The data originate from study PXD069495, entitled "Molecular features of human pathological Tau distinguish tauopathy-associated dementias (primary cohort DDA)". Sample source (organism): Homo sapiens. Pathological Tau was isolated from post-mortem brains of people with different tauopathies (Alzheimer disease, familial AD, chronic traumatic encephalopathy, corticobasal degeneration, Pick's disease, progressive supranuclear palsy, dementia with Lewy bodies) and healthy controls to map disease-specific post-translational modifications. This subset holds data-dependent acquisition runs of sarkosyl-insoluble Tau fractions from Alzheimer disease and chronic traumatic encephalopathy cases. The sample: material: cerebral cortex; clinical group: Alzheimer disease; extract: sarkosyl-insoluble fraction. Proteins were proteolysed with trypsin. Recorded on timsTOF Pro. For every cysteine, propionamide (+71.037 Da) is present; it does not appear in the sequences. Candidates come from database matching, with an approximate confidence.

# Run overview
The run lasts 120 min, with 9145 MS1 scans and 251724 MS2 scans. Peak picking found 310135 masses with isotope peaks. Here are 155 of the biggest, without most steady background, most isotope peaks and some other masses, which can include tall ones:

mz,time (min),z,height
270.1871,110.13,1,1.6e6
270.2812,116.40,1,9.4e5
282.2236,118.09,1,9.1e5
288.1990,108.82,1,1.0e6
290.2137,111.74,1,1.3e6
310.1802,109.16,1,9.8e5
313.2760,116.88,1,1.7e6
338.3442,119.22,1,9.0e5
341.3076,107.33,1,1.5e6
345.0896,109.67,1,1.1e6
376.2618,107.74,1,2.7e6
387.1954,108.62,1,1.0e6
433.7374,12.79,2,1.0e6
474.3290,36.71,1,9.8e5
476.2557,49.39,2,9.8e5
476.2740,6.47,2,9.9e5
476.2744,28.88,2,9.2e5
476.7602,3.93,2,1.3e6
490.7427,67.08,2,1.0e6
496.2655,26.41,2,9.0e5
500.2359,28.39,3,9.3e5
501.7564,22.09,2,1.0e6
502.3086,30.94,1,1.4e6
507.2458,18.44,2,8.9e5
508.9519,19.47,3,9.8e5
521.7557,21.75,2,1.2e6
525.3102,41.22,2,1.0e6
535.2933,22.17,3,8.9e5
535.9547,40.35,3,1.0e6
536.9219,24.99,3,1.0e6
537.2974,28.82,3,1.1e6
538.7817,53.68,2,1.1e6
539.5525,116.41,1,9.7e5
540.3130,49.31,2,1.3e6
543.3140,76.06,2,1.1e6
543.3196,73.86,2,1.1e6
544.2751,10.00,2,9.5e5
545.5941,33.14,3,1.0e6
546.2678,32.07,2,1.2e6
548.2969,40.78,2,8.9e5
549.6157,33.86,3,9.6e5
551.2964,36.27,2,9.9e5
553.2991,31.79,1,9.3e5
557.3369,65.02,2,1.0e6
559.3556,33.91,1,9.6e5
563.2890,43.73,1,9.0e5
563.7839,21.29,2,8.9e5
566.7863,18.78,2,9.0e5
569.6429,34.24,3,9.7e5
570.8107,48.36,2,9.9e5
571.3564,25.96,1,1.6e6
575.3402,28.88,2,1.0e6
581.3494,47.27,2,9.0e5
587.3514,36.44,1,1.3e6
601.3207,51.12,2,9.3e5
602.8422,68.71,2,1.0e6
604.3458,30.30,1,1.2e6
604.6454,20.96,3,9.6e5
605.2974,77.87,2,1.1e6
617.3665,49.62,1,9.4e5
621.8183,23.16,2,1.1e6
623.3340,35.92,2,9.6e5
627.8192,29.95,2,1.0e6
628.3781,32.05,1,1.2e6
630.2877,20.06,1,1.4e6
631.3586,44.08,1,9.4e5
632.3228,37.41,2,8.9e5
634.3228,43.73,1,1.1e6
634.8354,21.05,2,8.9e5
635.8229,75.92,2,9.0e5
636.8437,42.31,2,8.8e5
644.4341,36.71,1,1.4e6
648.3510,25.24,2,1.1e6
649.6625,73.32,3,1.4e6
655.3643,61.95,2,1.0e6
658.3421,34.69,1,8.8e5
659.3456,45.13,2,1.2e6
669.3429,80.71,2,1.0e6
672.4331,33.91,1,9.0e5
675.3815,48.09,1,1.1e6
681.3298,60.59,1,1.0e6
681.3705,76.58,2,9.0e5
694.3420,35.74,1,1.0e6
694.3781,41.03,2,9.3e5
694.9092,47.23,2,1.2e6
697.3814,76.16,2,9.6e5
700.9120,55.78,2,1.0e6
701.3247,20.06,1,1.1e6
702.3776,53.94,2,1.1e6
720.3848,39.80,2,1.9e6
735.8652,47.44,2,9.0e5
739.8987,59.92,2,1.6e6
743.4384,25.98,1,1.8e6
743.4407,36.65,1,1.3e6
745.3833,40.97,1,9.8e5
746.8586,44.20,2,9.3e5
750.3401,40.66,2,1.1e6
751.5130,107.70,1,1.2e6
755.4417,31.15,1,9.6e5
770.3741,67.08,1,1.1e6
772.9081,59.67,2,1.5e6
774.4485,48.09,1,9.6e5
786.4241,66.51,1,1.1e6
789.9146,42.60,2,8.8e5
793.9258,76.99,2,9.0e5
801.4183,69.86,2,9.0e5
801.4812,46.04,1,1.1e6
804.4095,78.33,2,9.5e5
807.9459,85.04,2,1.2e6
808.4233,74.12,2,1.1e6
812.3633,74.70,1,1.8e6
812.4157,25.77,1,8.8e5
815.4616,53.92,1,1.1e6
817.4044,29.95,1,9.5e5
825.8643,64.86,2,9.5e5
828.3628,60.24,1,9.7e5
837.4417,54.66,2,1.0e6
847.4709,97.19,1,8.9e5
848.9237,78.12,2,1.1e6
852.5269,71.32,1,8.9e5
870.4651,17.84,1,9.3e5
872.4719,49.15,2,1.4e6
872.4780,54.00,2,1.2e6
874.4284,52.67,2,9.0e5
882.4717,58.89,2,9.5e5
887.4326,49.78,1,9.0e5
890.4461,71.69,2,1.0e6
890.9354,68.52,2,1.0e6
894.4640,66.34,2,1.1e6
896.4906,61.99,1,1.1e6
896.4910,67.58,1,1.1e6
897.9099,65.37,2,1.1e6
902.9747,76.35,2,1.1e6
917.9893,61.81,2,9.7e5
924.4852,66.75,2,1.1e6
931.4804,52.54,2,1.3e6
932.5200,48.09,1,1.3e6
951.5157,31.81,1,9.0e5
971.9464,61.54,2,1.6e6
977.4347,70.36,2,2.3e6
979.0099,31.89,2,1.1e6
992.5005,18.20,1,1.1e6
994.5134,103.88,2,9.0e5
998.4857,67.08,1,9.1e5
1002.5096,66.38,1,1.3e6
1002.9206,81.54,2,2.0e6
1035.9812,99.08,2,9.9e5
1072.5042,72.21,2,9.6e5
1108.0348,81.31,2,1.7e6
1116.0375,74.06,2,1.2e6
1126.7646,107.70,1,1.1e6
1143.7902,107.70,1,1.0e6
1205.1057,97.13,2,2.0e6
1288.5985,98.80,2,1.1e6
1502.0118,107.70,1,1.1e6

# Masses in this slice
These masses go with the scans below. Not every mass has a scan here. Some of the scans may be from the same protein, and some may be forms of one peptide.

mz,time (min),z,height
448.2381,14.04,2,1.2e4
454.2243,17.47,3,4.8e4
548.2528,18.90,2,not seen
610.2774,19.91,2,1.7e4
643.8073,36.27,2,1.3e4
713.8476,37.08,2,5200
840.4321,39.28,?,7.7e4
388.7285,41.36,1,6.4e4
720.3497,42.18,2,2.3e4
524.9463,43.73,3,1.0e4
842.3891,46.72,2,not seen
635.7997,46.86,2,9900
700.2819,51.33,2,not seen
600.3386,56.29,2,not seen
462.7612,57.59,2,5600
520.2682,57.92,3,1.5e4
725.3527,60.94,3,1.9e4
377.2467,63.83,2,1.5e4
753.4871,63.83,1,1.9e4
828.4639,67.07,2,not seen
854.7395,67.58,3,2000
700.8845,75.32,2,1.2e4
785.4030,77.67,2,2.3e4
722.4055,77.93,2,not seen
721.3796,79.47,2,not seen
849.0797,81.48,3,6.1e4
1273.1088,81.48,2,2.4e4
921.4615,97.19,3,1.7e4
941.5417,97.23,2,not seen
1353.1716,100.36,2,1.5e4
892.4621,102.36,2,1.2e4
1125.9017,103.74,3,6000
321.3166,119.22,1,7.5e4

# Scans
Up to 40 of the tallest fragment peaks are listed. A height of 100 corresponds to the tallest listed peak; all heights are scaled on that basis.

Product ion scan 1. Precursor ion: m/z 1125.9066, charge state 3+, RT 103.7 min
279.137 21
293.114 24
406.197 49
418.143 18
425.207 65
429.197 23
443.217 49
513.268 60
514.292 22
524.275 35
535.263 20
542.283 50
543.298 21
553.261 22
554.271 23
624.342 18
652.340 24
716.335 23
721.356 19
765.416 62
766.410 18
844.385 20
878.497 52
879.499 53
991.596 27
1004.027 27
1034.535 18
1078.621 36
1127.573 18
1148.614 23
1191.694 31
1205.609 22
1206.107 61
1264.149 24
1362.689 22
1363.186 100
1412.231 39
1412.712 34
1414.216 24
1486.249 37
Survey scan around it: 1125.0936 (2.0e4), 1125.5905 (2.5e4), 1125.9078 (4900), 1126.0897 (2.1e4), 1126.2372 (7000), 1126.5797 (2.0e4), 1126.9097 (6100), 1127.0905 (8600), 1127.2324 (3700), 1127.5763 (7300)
Best match: EYIFVSNIDNLGATVDLYILNHLMNPPN(+0.98)GK - weak
Source protein: UTP--glucose-1-phosphate uridylyltransferase (UGP2, Q16851), if the peptide is right
Peak labels: y22²⁺ isotope at 1206.107, y5 at 513.268, b3 at 406.197, y26²⁺ at 1412.231, b5 at 652.340, b2 at 293.114, b4 at 553.261, y22²⁺ at 1205.609, y25²⁺ at 1362.689, b6-H2O at 721.356, a5 at 624.342, y19²⁺ at 1034.535

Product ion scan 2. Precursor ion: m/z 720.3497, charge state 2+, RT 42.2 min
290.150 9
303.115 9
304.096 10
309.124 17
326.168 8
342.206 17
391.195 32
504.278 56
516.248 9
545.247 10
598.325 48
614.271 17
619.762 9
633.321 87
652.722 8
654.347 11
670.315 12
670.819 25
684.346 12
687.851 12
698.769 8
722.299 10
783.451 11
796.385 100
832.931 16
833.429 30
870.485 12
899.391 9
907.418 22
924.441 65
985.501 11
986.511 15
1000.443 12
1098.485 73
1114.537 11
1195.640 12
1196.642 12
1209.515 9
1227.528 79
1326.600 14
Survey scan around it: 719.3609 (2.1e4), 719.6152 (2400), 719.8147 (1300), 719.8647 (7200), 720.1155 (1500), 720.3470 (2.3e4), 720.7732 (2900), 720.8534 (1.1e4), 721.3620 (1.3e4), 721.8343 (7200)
Best match: LVECQYELTDR - very strong
Source protein: ARF GTPase-activating protein GIT1 (GIT1, Q9Y2X7)
Peak labels: y6 at 796.385, y5 at 633.321, y9 at 1227.528, y8 at 1098.485, y7 at 924.441, y4 at 504.278, y3 at 391.195, y7-NH3 at 907.418, y9²⁺ at 614.271, b3 at 342.206, y10 at 1326.600, internal EC at 304.096, internal CQ at 303.115, y9-H2O at 1209.515, b4 at 516.248, y2 at 290.150
Apparently also in the isolation window: DQPLDSSHIASIR/2 at m/z 719.87, with y7 at 783.451, y8 at 870.485, y9 at 985.501, y11 at 1195.640

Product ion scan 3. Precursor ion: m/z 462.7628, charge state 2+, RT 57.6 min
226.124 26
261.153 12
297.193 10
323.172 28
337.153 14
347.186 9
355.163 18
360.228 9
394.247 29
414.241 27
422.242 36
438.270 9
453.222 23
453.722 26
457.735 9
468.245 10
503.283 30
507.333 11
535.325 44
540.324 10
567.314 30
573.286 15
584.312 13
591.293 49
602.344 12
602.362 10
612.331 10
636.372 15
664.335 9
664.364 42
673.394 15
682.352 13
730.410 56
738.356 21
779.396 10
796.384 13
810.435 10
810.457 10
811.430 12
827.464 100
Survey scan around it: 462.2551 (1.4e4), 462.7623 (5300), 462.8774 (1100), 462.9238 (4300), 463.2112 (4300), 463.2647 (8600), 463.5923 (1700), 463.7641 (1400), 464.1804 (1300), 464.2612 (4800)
Best match: PPGAVLENK - very strong
Source protein: UTP--glucose-1-phosphate uridylyltransferase (UGP2, Q16851)
Peak labels: y8 at 827.464, y7 at 730.410, b6 at 535.325, b7 at 664.364, b5 at 422.242, internal PGAVLE at 567.314, y4 at 503.283, a5 at 394.247, b4 at 323.172, y8²⁺ at 414.241, y6 at 673.394, a7 at 636.372, y5 at 602.344, y2 at 261.153, a6 at 507.333, y8-NH3 at 810.435, internal PGAVL at 438.270

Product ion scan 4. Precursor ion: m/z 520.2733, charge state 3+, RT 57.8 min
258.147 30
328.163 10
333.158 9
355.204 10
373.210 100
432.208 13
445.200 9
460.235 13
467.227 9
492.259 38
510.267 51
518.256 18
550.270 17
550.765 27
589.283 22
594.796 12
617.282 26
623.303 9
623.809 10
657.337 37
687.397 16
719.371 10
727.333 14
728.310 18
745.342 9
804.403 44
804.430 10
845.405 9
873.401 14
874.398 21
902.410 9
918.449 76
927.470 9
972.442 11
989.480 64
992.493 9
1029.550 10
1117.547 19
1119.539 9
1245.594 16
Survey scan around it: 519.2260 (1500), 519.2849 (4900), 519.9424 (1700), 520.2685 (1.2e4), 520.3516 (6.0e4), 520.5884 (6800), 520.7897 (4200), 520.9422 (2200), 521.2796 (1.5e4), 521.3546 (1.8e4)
Best match: LSLGAQANFFHPEK - very strong
Source protein: ARF GTPase-activating protein GIT1 (GIT1, Q9Y2X7) (or a close relative)
Peak labels: y3 at 373.210, y7 at 918.449, y8 at 989.480, y4 at 510.267, y6 at 804.403, y4-H2O at 492.259, y5 at 657.337, y2-H2O at 258.147, y9-NH3²⁺ at 550.765, y9 at 1117.547, y9-H2O²⁺ at 550.270, y11 at 1245.594, y10²⁺ at 594.796, y8-NH3 at 972.442, y3-H2O at 355.204, y11²⁺ isotope at 623.809, internal GAQA at 328.163, y11²⁺ at 623.303, internal ANF at 333.158

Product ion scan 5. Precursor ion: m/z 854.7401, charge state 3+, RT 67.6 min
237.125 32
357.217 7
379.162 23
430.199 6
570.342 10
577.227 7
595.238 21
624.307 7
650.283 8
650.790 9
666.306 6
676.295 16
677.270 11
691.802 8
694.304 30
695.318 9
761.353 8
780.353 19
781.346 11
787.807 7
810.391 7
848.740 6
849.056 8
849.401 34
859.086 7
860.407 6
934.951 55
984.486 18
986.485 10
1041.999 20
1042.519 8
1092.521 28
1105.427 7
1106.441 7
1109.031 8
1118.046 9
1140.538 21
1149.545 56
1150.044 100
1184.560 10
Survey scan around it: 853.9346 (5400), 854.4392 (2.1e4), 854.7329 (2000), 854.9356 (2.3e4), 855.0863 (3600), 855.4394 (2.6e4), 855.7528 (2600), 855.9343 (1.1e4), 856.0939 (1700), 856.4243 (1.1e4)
Best match: TYNTDVPLVLM(+15.99)N(+0.98)SFNTDEDTKK - moderate; or TYNTDVPLVLM(+15.99)NSFN(+0.98)TDEDTKK - very weak
The fragments leave the site open.
Source protein: UTP--glucose-1-phosphate uridylyltransferase (UGP2, Q16851)
Peak labels for the leading candidate: y20²⁺ isotope at 1150.044, y20²⁺ at 1149.545, y16²⁺ at 934.951, a2 at 237.125, b6 at 694.304, y19²⁺ at 1092.521, b3 at 379.162, b5 at 595.238, y20-H2O²⁺ at 1140.538, y18²⁺ at 1041.999, y13²⁺ at 780.353, y17²⁺ at 984.486, b6-H2O at 676.295, b9-NH3 at 986.485, y11²⁺ isotope at 650.790, p-NH3³⁺ at 849.056, y11²⁺ at 650.283, b5-H2O at 577.227, p-H2O³⁺ at 848.740, a6 at 666.306

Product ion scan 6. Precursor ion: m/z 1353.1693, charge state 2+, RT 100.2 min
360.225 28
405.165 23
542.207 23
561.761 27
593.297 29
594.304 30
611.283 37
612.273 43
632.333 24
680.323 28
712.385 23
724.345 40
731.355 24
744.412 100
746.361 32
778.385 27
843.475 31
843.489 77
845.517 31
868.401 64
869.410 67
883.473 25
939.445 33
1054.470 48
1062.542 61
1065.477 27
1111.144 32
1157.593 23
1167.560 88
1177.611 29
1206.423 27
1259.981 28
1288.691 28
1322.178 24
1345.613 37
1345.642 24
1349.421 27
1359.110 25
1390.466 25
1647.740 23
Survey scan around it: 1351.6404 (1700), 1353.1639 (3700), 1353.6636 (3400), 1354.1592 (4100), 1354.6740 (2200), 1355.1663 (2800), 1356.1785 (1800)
Best match: TTSDLLLVMSNLYSLN(+0.98)AGSLTM(+15.99)SEK - strong
Source protein: UTP--glucose-1-phosphate uridylyltransferase (UGP2, Q16851)
Peak labels: b7 at 744.412, y11 at 1167.560, b8 at 843.489, y8 isotope at 869.410, y8 at 868.401, y10 at 1054.470, y6 at 724.345, y5 at 611.283, y9 at 939.445, b12 at 1288.691, b4 at 405.165, b11-H2O at 1157.593

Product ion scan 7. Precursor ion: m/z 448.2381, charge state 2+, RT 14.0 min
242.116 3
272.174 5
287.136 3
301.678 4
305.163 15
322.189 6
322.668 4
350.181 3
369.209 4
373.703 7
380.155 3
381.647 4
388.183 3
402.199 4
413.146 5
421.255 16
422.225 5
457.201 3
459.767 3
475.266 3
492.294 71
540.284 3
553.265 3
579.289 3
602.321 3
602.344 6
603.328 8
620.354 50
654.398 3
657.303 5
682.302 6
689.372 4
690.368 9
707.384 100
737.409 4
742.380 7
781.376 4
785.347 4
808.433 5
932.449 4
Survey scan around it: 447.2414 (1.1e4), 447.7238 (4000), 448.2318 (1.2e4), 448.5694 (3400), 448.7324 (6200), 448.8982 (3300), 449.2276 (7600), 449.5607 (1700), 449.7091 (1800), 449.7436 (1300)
Best match: STSQAVFR - very strong
Source protein: Aspartate--tRNA ligase, cytoplasmic (DARS1, P14868)
Peak labels: y6 at 707.384, y4 at 492.294, y5 at 620.354, y3 at 421.255, y2-NH3 at 305.163, y6-NH3 at 690.368, y5-NH3 at 603.328, y2 at 322.189, y7 at 808.433, y6-H2O at 689.372, b5-H2O at 457.201, internal TSQA at 388.183, y4-NH3 at 475.266, internal SQA at 287.136

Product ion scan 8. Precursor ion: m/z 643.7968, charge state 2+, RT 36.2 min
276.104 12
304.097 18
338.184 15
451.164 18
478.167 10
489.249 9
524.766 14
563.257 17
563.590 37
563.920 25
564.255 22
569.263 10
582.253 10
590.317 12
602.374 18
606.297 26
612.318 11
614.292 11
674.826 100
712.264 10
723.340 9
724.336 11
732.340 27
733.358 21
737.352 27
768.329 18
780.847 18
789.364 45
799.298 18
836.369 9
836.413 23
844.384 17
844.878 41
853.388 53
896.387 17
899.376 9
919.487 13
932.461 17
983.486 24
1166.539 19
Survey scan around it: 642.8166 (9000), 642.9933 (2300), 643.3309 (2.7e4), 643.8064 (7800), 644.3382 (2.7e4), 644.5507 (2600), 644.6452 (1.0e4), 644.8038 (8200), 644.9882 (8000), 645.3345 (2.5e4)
Best match: CEFVM(+15.99)EVTNK - strong
Source protein: UTP--glucose-1-phosphate uridylyltransferase (UGP2, Q16851)
Peak labels: y6 at 737.352, y8 at 983.486, y7 at 836.413, b2 at 304.097, b3 at 451.164, y8-CH4SO at 919.487, a2 at 276.104, y5 at 590.317

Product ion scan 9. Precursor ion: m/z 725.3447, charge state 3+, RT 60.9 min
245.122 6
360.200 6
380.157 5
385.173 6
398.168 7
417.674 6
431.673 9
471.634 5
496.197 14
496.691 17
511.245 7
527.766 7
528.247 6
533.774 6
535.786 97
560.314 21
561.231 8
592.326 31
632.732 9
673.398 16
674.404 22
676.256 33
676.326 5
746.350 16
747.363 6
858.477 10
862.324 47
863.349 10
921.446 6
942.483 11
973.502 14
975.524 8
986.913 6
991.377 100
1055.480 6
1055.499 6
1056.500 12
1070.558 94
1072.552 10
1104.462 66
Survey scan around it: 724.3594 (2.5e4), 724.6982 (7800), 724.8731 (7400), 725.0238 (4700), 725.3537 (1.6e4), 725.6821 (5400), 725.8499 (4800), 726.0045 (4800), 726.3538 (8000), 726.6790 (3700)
Best match: RDSSDDWEIPDGQITVGQR - very strong
Source protein: Serine/threonine-protein kinase B-raf (BRAF, P15056)
Peak labels: b8 at 991.377, y10²⁺ at 535.786, y10 at 1070.558, b9 at 1104.462, b7 at 862.324, b6 at 676.256, y11²⁺ at 592.326, y5 at 560.314, y6 at 673.398, y9 at 973.502, b8²⁺ at 496.197, y8 at 858.477, b7²⁺ at 431.673, b5 at 561.231, internal PDGQ at 398.168, y3 at 360.200

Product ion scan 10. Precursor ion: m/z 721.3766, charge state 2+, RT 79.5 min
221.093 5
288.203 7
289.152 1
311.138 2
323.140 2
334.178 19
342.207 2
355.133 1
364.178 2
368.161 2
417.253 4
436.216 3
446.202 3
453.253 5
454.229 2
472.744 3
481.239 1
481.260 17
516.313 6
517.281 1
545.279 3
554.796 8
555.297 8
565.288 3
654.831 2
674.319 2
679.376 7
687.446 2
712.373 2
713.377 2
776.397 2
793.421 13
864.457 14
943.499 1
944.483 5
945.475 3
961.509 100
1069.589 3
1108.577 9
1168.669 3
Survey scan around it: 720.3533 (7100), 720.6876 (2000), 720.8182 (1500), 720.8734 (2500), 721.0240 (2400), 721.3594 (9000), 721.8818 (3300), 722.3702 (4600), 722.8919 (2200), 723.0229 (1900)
Best match: YGLFPANYVELR - very strong
Source protein: Src substrate cortactin (CTTN, Q14247)
Peak labels: y8 at 961.509, b3 at 334.178, y8²⁺ at 481.260, y7 at 864.457, y6 at 793.421, y9 at 1108.577, y9²⁺ isotope at 555.297, y9²⁺ at 554.796, y5 at 679.376, y2 at 288.203, y4 at 516.313, a4 at 453.253, b2 at 221.093, y8-NH3 at 944.483, y3 at 417.253, internal PANY at 446.202, y8-NH3²⁺ at 472.744, y6-NH3 at 776.397, internal PANYVE at 674.319, p-H2O²⁺ at 712.373, b4 at 481.239, y8-H2O at 943.499

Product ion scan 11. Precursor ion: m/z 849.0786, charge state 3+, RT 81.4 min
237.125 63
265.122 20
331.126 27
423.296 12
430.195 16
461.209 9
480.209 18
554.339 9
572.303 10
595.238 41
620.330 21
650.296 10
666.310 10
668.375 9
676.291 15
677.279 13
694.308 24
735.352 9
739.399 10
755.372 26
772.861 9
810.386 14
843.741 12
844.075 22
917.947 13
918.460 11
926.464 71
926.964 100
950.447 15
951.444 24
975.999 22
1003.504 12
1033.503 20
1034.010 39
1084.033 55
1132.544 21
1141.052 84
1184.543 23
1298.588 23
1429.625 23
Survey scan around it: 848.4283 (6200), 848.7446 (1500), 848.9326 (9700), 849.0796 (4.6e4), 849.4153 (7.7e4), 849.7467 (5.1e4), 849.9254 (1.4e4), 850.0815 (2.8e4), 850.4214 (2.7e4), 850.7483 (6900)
Best match: TYNTDVPLVLMNSFNTDEDTKK - very strong
Source protein: UTP--glucose-1-phosphate uridylyltransferase (UGP2, Q16851)
Peak labels: y16²⁺ isotope at 926.964, y20²⁺ at 1141.052, y16²⁺ at 926.464, a2 at 237.125, y19²⁺ at 1084.033, b5 at 595.238, y18²⁺ isotope at 1034.010, internal NTD at 331.126, b6 at 694.308, y10 at 1184.543, y11 at 1298.588, y12 at 1429.625, y17²⁺ at 975.999, y20-NH3²⁺ at 1132.544, y5 at 620.330, y18²⁺ at 1033.503, b2 at 265.122, b4 at 480.209, internal NTDV at 430.195, y8 at 950.447, b6-H2O at 676.291, y16-NH3²⁺ at 917.947, b6-NH3 at 677.279, b9 at 1003.504, internal PLVL at 423.296, a6 at 666.310, y6 at 735.352, internal PLVLM at 554.339

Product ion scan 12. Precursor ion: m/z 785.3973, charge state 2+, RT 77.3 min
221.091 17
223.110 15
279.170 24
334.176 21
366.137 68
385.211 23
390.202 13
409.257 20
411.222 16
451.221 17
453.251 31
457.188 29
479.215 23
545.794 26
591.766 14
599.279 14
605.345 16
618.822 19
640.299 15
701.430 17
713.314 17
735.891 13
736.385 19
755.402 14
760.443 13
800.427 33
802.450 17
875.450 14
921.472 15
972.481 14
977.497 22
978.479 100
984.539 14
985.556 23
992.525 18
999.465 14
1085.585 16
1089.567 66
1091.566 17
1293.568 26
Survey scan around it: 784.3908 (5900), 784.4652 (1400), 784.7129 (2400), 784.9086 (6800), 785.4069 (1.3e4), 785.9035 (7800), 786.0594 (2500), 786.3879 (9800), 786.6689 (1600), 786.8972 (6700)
Relative to scan 10, this peptide measures about 128.04 Da heavier. Recurring here: scan 10's b2 and b3. Moved by the same mass, divided by the ion's charge: that scan's y6 to 921.472 (y7 here), y8 to 1089.567 (y9 here), y9²⁺ to 618.822 (y10²⁺ here).
Best match: YGLFPANYVELRQ - moderate
Source protein: Src substrate cortactin (CTTN, Q14247), if the peptide is right
Peak labels: y9 at 1089.567, b3 at 334.176, y10²⁺ at 618.822, y8 at 992.525, b2 at 221.091, y7 at 921.472

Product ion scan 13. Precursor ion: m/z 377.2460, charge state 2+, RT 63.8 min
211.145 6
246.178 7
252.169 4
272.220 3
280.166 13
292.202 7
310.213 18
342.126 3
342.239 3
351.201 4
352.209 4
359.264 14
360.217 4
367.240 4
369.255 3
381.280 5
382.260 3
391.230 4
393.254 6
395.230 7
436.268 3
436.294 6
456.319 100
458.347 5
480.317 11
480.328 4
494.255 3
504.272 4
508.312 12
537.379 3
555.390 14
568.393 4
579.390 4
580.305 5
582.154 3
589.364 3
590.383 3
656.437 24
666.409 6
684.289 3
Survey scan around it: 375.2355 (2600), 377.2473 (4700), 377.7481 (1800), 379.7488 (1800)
Best match: PTVPLVK - very strong
Source protein: UTP--glucose-1-phosphate uridylyltransferase (UGP2, Q16851)
Peak labels: y4 at 456.319, y6 at 656.437, internal VPL at 310.213, y5 at 555.390, y3 at 359.264, b3-H2O at 280.166, b5 at 508.312, a5 at 480.317, b4 at 395.230, y2 at 246.178, internal PL at 211.145, y3-NH3 at 342.239, b6-H2O at 589.364

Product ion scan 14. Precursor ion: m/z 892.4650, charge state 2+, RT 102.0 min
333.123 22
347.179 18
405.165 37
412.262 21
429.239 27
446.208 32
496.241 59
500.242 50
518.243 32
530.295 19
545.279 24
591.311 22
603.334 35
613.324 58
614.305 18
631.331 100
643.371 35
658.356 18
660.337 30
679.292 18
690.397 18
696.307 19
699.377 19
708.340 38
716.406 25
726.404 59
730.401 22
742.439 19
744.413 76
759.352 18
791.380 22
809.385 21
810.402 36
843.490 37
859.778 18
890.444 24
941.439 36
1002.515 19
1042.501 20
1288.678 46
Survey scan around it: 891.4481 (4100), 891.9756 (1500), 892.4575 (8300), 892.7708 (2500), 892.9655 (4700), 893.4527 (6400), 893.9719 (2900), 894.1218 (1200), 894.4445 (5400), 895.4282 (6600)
Against scan 6, the neutral mass is about 921.41 Da lighter. Recurring here: that scan's b4, b7, b8 and b12.
Best match: TTSDLLLVMSNLYSLN - strong
Source protein: UTP--glucose-1-phosphate uridylyltransferase (UGP2, Q16851)
Peak labels: b6 at 631.331, b7 at 744.413, b7-H2O at 726.404, y4 at 496.241, b6-H2O at 613.324, b5-H2O at 500.242, b12 at 1288.678, b4 at 405.165, b8 at 843.490, y8 at 941.439, y7 at 810.402, a6 at 603.334, b5 at 518.243, internal MSNL at 446.208, internal MSN at 333.123, y5-H2O at 591.311

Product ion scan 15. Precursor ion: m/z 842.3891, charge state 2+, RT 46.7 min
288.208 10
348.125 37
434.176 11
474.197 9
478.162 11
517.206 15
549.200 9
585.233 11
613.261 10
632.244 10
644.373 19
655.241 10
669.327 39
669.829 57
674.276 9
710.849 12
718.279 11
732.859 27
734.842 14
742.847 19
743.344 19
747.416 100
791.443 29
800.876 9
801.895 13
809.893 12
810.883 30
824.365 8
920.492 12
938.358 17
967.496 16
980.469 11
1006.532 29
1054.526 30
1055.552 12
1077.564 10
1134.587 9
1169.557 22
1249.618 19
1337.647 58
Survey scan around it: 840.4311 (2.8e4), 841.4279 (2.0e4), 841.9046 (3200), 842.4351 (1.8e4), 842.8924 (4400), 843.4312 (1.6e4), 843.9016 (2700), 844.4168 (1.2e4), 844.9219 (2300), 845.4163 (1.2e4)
Best match: AM(+15.99)SQDGASQFQEVIR isolated at M+1 - strong
Source protein: UTP--glucose-1-phosphate uridylyltransferase (UGP2, Q16851)
Peak labels: y6 at 791.443, y8 at 1006.532, y13²⁺ at 732.859, y11 at 1249.618, y5 at 644.373, p-CH4SO²⁺ at 809.893, internal M(+15.99)SQD at 478.162, b4 at 434.176, b7-CH4SO at 613.261, y2 at 288.208, y9 at 1077.564, y10 at 1134.587, b5 at 549.200

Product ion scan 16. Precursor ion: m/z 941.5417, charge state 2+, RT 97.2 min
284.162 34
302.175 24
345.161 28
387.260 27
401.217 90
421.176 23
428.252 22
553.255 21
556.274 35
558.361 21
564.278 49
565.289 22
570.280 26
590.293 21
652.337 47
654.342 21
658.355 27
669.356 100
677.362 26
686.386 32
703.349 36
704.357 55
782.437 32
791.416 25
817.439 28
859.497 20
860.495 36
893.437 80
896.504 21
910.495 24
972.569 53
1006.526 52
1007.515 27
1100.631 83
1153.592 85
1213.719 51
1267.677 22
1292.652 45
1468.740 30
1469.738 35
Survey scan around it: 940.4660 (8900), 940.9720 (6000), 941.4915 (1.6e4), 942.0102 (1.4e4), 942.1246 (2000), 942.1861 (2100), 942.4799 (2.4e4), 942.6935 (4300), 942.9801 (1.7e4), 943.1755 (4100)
Best match: LDGGLNVIQLETAVGAAIK - strong
Source protein: UTP--glucose-1-phosphate uridylyltransferase (UGP2, Q16851)
Peak labels: b7 at 669.356, y11 at 1100.631, y10 at 972.569, y12 at 1213.719, b7-NH3 at 652.337, b8 at 782.437, b6 at 570.280, b9 at 910.495, b6-NH3 at 553.255, y6 at 558.361, y9 at 859.497

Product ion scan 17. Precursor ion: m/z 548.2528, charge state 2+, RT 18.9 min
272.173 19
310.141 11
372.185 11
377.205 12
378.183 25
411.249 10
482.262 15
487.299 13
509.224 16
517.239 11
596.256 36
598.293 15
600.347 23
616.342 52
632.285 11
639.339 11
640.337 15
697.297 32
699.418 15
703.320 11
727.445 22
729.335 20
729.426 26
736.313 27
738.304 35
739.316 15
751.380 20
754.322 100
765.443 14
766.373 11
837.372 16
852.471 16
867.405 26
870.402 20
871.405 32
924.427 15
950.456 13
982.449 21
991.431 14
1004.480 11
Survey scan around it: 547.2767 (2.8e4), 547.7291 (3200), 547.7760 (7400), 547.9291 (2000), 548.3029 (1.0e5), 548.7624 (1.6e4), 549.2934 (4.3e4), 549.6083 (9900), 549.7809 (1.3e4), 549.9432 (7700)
Best match: NGGLGTSMGCK - very strong
Source protein: UTP--glucose-1-phosphate uridylyltransferase (UGP2, Q16851)
Peak labels: y7 at 754.322, y5 at 596.256, y6 at 697.297, y7-H2O at 736.313, y8 at 867.405, y3 at 378.183, y4 at 509.224, y9 at 924.427

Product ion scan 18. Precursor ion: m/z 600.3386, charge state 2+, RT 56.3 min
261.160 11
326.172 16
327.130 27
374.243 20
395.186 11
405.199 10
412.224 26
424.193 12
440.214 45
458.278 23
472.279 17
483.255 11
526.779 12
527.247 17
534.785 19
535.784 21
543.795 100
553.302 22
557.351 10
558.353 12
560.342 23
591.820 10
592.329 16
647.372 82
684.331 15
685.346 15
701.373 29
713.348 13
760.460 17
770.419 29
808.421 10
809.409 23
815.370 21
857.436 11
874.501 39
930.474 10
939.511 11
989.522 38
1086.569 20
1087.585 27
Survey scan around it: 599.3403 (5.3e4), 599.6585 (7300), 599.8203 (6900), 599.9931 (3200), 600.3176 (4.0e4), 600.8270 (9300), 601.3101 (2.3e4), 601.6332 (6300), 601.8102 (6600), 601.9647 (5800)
Best match: LPDNISSVLNK - very strong
Source protein: UTP--glucose-1-phosphate uridylyltransferase (UGP2, Q16851)
Peak labels: y10²⁺ at 543.795, y6 at 647.372, b4 at 440.214, y8 at 874.501, y9 at 989.522, internal PDN at 327.130, a4 at 412.224, y5 at 560.342, b8-NH3 at 809.409, b5 at 553.302, y10 at 1086.569, y3 at 374.243, y10-H2O²⁺ at 534.785, internal PDNIS at 527.247, y7 at 760.460, b3 at 326.172, b9 at 939.511, y2 at 261.160, p-NH3²⁺ at 591.820, b8-H2O at 808.421

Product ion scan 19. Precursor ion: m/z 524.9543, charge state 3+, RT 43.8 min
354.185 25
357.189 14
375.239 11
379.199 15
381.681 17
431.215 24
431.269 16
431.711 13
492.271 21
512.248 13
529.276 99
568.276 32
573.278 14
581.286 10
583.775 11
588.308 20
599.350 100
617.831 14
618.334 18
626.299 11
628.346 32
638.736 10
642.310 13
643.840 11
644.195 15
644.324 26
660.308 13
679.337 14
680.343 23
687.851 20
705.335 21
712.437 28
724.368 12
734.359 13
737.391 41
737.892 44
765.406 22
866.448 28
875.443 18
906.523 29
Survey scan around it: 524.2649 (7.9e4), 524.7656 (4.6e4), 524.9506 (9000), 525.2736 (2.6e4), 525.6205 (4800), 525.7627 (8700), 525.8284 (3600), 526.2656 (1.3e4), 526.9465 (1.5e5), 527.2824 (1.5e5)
Best match: VGS(-18.01)LDNVGHLPAGGAVK - moderate; or VGSLD(-18.01)NVGHLPAGGAVK - very weak
The fragments leave the site open.
Source protein: Microtubule-associated protein 4 (MAP4, P27816)
Peak labels for the leading candidate: y7 at 599.350, y16²⁺ isotope at 737.892, y16²⁺ at 737.391, b6 at 568.276, y10 at 906.523, y8 at 712.437, b9²⁺ at 431.215, y13²⁺ isotope at 618.334, y5 at 431.269, y13²⁺ at 617.831, b8 at 724.368

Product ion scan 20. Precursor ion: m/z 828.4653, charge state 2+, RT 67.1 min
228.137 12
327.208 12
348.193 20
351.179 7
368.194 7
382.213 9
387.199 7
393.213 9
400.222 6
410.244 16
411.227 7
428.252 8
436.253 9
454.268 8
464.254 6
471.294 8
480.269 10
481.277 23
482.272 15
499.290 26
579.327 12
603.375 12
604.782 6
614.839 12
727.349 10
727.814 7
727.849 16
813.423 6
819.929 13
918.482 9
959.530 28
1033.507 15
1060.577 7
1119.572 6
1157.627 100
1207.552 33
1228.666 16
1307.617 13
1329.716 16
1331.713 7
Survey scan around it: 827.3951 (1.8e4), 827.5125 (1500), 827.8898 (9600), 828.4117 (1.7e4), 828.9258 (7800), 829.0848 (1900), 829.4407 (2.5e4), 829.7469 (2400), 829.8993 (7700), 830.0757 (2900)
Best match: LNVTAPTPQQLQAFK - strong
Source protein: Serine/threonine-protein kinase B-raf (BRAF, P15056)
Peak labels: y10 at 1157.627, y8 at 959.530, b5 at 499.290, b5-H2O at 481.277, y3-NH3 at 348.193, y11 at 1228.666, y12 at 1329.716, b4-H2O at 410.244, y11²⁺ at 614.839, y10²⁺ at 579.327, b2 at 228.137, b3 at 327.208, y8²⁺ at 480.269, b4 at 428.252, a5 at 471.294, y9 at 1060.577, b4-NH3 at 411.227

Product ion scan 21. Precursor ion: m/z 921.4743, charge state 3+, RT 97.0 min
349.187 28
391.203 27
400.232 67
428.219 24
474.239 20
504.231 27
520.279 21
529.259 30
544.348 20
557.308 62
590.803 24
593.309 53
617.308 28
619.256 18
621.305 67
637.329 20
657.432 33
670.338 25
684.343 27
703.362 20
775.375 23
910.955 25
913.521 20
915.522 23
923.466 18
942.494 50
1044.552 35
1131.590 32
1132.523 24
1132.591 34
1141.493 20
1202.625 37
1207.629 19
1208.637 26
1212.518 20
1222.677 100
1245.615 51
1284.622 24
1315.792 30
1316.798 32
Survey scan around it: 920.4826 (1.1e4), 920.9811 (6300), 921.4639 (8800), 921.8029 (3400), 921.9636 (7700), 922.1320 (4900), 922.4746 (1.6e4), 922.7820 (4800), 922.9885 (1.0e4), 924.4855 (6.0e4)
Best match: TVTLQGNLDPCALYASEEEIGQLVK - strong
Source protein: Uroporphyrinogen decarboxylase (UROD, P06132)
Peak labels: y11-NH3²⁺ at 593.309, b9 at 942.494, y11 at 1202.625, y9 at 1044.552, y10 isotope at 1132.591, y6 at 657.432, y10 at 1131.590, y16²⁺ at 910.955, b12 at 1284.622, y8 at 915.522, y5 at 544.348

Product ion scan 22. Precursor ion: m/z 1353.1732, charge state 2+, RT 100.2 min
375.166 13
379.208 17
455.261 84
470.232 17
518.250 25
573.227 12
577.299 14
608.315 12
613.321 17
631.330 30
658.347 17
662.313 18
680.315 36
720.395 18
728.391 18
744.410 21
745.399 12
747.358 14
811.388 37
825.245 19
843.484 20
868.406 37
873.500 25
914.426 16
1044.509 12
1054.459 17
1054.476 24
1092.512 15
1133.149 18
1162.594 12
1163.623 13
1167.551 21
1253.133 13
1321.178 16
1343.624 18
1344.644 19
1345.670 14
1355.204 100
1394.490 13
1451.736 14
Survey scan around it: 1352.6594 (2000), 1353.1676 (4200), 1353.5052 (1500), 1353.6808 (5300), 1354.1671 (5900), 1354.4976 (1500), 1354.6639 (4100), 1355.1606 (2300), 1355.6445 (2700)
The same precursor as scan 6 and at about the same time. The peaks in common include scan 6's b7, b8, y8, y10 and y11.
Best match: TTSDLLLVMSNLYSLN(+0.98)AGSLTM(+15.99)SEK - moderate
Source protein: UTP--glucose-1-phosphate uridylyltransferase (UGP2, Q16851), if the peptide is right
Peak labels: y7 at 811.388, y8 at 868.406, b6 at 631.330, b5 at 518.250, y10 at 1054.476, y11 at 1167.551, b7 at 744.410, b8 at 843.484, p-NH3²⁺ at 1344.644, b6-H2O at 613.321, b13 at 1451.736

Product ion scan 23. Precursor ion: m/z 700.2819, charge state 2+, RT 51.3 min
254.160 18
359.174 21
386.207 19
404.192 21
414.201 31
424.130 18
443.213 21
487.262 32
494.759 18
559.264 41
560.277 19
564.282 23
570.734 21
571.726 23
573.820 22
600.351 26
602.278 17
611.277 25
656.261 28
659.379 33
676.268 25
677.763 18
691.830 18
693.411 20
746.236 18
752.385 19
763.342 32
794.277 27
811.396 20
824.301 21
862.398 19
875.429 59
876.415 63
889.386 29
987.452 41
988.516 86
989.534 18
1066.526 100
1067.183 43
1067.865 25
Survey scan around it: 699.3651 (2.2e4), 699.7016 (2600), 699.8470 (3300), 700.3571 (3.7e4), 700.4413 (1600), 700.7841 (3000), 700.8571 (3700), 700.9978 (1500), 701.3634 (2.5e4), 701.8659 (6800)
Best match: no reliable match

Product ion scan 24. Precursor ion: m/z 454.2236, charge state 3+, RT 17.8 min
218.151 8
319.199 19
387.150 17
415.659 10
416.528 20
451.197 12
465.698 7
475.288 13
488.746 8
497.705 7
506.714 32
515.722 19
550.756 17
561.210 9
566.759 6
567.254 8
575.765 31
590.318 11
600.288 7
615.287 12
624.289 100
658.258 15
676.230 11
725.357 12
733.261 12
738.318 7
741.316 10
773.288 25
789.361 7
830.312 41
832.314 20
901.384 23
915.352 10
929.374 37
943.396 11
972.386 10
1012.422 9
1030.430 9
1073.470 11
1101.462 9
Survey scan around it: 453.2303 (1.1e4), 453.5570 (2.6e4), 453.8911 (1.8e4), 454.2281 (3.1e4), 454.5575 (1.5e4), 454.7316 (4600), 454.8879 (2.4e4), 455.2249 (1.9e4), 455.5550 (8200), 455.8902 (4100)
Best match: LPCRDDDGVTAK - very strong
Source protein: ARF GTPase-activating protein GIT1 (GIT1, Q9Y2X7)
Peak labels: y11²⁺ at 624.289, y10²⁺ at 575.765, internal PCRDDD at 773.288, y11³⁺ at 416.528, y3 at 319.199, internal DDGV at 387.150, y5 at 475.288, y11-H2O²⁺ at 615.287, y6 at 590.318, b8 at 943.396, internal CRDD at 561.210, y9²⁺ at 488.746, y2 at 218.151, y10-NH3²⁺ at 567.254, y10-H2O²⁺ at 566.759

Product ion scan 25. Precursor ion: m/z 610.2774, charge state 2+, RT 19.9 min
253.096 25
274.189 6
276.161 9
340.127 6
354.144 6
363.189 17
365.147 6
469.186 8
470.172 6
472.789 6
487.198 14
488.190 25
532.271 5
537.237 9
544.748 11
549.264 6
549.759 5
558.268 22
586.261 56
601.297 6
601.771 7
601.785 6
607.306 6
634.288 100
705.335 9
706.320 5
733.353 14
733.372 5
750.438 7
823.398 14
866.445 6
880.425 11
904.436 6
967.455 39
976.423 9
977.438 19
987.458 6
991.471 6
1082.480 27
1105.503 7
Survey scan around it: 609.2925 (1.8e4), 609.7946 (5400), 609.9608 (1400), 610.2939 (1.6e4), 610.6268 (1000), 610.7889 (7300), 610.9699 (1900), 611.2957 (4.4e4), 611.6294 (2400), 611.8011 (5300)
Best match: HDSFVPCSEK - very strong
Source protein: ARF GTPase-activating protein GIT1 (GIT1, Q9Y2X7)
Peak labels: y5 at 634.288, b5 at 586.261, y8 at 967.455, y9 at 1082.480, b2 at 253.096, a5 at 558.268, y3 at 363.189, b4 at 487.198, y6 at 733.353, y7 at 880.425, y4 at 537.237, y2 at 276.161, b4-H2O at 469.186, p-NH3²⁺ at 601.771, b3 at 340.127

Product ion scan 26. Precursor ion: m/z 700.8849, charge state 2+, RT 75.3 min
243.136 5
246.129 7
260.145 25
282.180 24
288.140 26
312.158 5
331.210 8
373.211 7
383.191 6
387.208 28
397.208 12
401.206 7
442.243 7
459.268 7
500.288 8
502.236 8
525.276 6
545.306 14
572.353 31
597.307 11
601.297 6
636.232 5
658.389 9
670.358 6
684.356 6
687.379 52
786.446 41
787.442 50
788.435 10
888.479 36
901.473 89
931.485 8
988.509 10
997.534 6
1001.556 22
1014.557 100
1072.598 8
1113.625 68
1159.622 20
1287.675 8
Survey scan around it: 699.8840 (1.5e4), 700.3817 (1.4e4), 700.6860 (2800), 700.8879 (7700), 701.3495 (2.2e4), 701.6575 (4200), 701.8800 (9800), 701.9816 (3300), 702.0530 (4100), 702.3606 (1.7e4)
Best match: ICVLDVDLQGVR - very strong
Source protein: Guanylate kinase (GUK1, Q16774)
Peak labels: y9 at 1014.557, y8 at 901.473, y10 at 1113.625, y6 at 687.379, y7 at 786.446, y5 at 572.353, b3 at 387.208, b2 at 288.140, a2 at 260.145, b5-H2O at 597.307, y11 at 1287.675, b4 at 500.288, internal CVLD at 502.236, y3 at 331.210, y4-NH3 at 442.243, y4 at 459.268, y6-NH3 at 670.358, y9-NH3 at 997.534
Apparently also in the isolation window: LESALTELEQLR/2 at m/z 701.39, with b2 at 243.136, b4 at 401.206, y4 at 545.306, y5 at 658.389, y7 at 888.479, y9 at 1072.598

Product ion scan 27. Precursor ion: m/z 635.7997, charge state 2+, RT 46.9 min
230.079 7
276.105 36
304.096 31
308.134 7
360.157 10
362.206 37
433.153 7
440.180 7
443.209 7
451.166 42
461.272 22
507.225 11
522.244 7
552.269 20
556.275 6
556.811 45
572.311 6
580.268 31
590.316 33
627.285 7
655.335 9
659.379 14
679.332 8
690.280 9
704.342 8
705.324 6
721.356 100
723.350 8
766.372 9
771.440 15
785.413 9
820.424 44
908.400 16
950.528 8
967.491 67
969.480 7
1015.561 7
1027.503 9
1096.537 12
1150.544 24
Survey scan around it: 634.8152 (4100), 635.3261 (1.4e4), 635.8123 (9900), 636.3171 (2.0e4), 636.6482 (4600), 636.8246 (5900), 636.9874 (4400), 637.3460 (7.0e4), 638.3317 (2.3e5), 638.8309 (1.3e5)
Compared with scan 8, this peptide measures about 15.99 Da lighter. The peaks in common include that scan's b2, b3 and y5. Shifted by that mass: scan 8's y6 to 721.356, y7 to 820.424, y8 to 967.491.
Best match: CEFVMEVTNK - very strong
Source protein: UTP--glucose-1-phosphate uridylyltransferase (UGP2, Q16851)
Peak labels: y6 at 721.356, y8 at 967.491, y7 at 820.424, b3 at 451.166, y3 at 362.206, a2 at 276.105, y5 at 590.316, b2 at 304.096, y4 at 461.272, y9 at 1096.537, internal EFVM at 507.225, internal VME at 360.157, p-NH3²⁺ at 627.285, b3-H2O at 433.153, y5-H2O at 572.311

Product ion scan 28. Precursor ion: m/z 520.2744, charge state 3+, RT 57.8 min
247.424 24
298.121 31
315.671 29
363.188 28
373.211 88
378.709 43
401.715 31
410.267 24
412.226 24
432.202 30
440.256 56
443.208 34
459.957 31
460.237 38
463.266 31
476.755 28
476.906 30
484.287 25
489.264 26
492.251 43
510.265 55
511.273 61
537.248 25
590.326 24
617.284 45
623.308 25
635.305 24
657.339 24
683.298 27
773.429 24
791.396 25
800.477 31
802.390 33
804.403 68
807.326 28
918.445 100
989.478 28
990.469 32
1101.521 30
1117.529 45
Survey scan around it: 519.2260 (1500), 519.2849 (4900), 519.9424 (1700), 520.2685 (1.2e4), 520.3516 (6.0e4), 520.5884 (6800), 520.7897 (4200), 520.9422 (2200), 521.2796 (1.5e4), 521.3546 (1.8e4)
Same precursor as scan 4 and at about the same time. The peaks in common include that scan's y3, y4, y5, y6, y7, y8, y9 and y11²⁺.
Best match: LSLGAQANFFHPEK - very strong
Source protein: ARF GTPase-activating protein GIT1 (GIT1, Q9Y2X7) (or a close relative)
Peak labels: y7 at 918.445, y3 at 373.211, y6 at 804.403, y4 at 510.265, y9 at 1117.529, y4-H2O at 492.251, internal FFH at 432.202, y8 at 989.478, y11²⁺ at 623.308, y5 at 657.339

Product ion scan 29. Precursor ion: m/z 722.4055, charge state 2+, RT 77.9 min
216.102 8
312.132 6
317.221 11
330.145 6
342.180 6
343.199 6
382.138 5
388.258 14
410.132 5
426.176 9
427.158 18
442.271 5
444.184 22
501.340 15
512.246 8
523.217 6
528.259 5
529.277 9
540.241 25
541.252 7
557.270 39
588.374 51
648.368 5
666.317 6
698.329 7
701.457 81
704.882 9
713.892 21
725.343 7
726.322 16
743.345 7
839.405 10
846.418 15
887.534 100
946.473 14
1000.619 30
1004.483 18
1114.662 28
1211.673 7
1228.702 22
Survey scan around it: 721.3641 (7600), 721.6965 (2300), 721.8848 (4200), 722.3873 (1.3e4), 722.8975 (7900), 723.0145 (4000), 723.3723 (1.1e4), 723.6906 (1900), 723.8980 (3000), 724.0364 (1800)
Best match: NTNNLWISLAAVK - very strong
Source protein: UTP--glucose-1-phosphate uridylyltransferase (UGP2, Q16851)
Peak labels: y8 at 887.534, y7 at 701.457, y6 at 588.374, b5 at 557.270, y9 at 1000.619, y10 at 1114.662, b5-NH3 at 540.241, b4 at 444.184, y11 at 1228.702, p-NH3²⁺ at 713.892, b4-NH3 at 427.158, b6-NH3 at 726.322, y5 at 501.340, y4 at 388.258, y3 at 317.221, b7-NH3 at 839.405, a5 at 529.277, b4-H2O at 426.176, b2 at 216.102, y11-NH3 at 1211.673, b6 at 743.345, b6-H2O at 725.343, internal NNL at 342.180, b3 at 330.145, b3-H2O at 312.132, internal SLAA at 343.199, internal NNLW at 528.259

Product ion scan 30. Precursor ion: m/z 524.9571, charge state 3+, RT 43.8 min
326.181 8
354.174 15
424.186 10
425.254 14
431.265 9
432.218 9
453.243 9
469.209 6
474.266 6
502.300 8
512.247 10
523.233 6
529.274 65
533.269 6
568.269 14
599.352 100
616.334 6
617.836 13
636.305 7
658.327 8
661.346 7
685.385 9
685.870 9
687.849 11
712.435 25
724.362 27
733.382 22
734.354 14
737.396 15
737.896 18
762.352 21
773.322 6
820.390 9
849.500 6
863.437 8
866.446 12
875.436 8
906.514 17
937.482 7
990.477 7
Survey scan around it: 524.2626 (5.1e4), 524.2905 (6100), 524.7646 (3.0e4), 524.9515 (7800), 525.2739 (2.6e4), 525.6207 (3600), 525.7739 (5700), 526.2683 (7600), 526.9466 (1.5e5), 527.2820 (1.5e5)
Best match: VGS(-18.01)LDNVGHLPAGGAVK - moderate; or VGSLD(-18.01)NVGHLPAGGAVK - very weak
The fragments leave the site open.
Source protein: Microtubule-associated protein 4 (MAP4, P27816)
Peak labels for the leading candidate: y7 at 599.352, b8 at 724.362, y8 at 712.435, y16²⁺ isotope at 737.896, y10 at 906.514, y16²⁺ at 737.396, b6 at 568.269, y9²⁺ at 425.254, y13²⁺ at 617.836, internal PAGGAV at 453.243, y5 at 431.265, y6 at 502.300, y9 at 849.500

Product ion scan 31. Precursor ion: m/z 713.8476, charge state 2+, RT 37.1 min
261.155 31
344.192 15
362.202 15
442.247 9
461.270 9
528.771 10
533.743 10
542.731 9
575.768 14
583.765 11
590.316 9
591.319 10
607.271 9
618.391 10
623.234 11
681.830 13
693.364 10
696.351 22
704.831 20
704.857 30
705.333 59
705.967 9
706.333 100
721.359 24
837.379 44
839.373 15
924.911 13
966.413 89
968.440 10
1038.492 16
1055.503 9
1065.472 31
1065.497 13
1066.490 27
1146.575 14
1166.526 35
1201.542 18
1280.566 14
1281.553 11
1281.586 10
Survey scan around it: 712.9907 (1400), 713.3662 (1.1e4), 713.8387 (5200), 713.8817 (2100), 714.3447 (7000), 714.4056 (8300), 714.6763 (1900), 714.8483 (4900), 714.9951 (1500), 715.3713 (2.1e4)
Against scan 27, this peptide measures about 156.10 Da heavier. Recurring here: scan 27's y3, y4, y5 and y6. Shifted by that mass: scan 27's b3 to 607.271 (b4 here).
Best match: RCEFVMEVTNK - very strong
Source protein: UTP--glucose-1-phosphate uridylyltransferase (UGP2, Q16851)
Peak labels: b5 at 706.333, b7 at 966.413, p-NH3²⁺ at 705.333, b6 at 837.379, b9 at 1166.526, y2 at 261.155, y6 at 721.359, p-H2O²⁺ at 704.831, y3-H2O at 344.192, y3 at 362.202, b10 at 1280.566, b8 at 1065.497, b9²⁺ at 583.765, y4 at 461.270, y5 at 590.316, b4 at 607.271

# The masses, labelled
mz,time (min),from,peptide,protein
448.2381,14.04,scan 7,STSQAVFR,DARS1
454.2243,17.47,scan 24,LPCRDDDGVTAK,GIT1
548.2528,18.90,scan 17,NGGLGTSMGCK,UGP2
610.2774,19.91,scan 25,HDSFVPCSEK,GIT1
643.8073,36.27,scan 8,CEFVM(+15.99)EVTNK,UGP2
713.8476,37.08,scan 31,RCEFVMEVTNK,UGP2
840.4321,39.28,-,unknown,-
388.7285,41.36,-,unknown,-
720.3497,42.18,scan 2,LVECQYELTDR,GIT1
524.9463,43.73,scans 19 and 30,VGS(-18.01)LDNVGHLPAGGAVK (site uncertain),MAP4
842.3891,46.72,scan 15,AM(+15.99)SQDGASQFQEVIR isolated at M+1,UGP2
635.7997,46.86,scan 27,CEFVMEVTNK,UGP2
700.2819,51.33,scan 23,unknown,-
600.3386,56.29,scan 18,LPDNISSVLNK,UGP2
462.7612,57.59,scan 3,PPGAVLENK,UGP2
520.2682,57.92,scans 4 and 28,LSLGAQANFFHPEK,GIT1 (or a close relative)
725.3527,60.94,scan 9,RDSSDDWEIPDGQITVGQR,BRAF
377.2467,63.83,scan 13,PTVPLVK,UGP2
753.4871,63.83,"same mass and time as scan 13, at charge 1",PTVPLVK,UGP2
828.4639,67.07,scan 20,LNVTAPTPQQLQAFK,BRAF
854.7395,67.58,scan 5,TYNTDVPLVLM(+15.99)N(+0.98)SFNTDEDTKK (site uncertain),UGP2
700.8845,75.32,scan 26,ICVLDVDLQGVR,GUK1
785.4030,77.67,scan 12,YGLFPANYVELRQ (uncertain),"CTTN, if the peptide is right"
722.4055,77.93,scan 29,NTNNLWISLAAVK,UGP2
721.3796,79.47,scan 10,YGLFPANYVELR,CTTN
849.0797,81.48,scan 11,TYNTDVPLVLMNSFNTDEDTKK,UGP2
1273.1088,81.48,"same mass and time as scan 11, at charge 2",TYNTDVPLVLMNSFNTDEDTKK,UGP2
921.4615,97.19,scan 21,TVTLQGNLDPCALYASEEEIGQLVK,UROD
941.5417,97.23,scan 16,LDGGLNVIQLETAVGAAIK,UGP2
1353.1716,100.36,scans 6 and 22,TTSDLLLVMSNLYSLN(+0.98)AGSLTM(+15.99)SEK,UGP2
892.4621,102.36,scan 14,TTSDLLLVMSNLYSLN,UGP2
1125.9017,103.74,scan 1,EYIFVSNIDNLGATVDLYILNHLMNPPN(+0.98)GK (uncertain),"UGP2, if the peptide is right"
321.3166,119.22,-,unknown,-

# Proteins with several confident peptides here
- Scans 2, 4, 24, 25 and 28: 4 peptides of ARF GTPase-activating protein GIT1 (GIT1, Q9Y2X7). These scans cover residues 120-131, 153-166, 219-229 and 668-677 of its 761 residues. 1 of the peptides could also come from a close relative.
- Scans 3, 5, 6, 8, 11, 13, 14, 15, 16, 17, 18, 27, 29 and 31: 12 peptides of UTP--glucose-1-phosphate uridylyltransferase (UGP2, Q16851). These scans cover residues 11-25, 97-107, 114-124, 152-173, 275-285, 328-340, 359-377, 397-421, 425-431 and 489-497 of its 508 residues. Scans 1 and 22 may belong here too.
- Scans 9 and 20: 2 peptides of Serine/threonine-protein kinase B-raf (BRAF, P15056). These scans cover residues 444-462 and 485-499 of its 766 residues.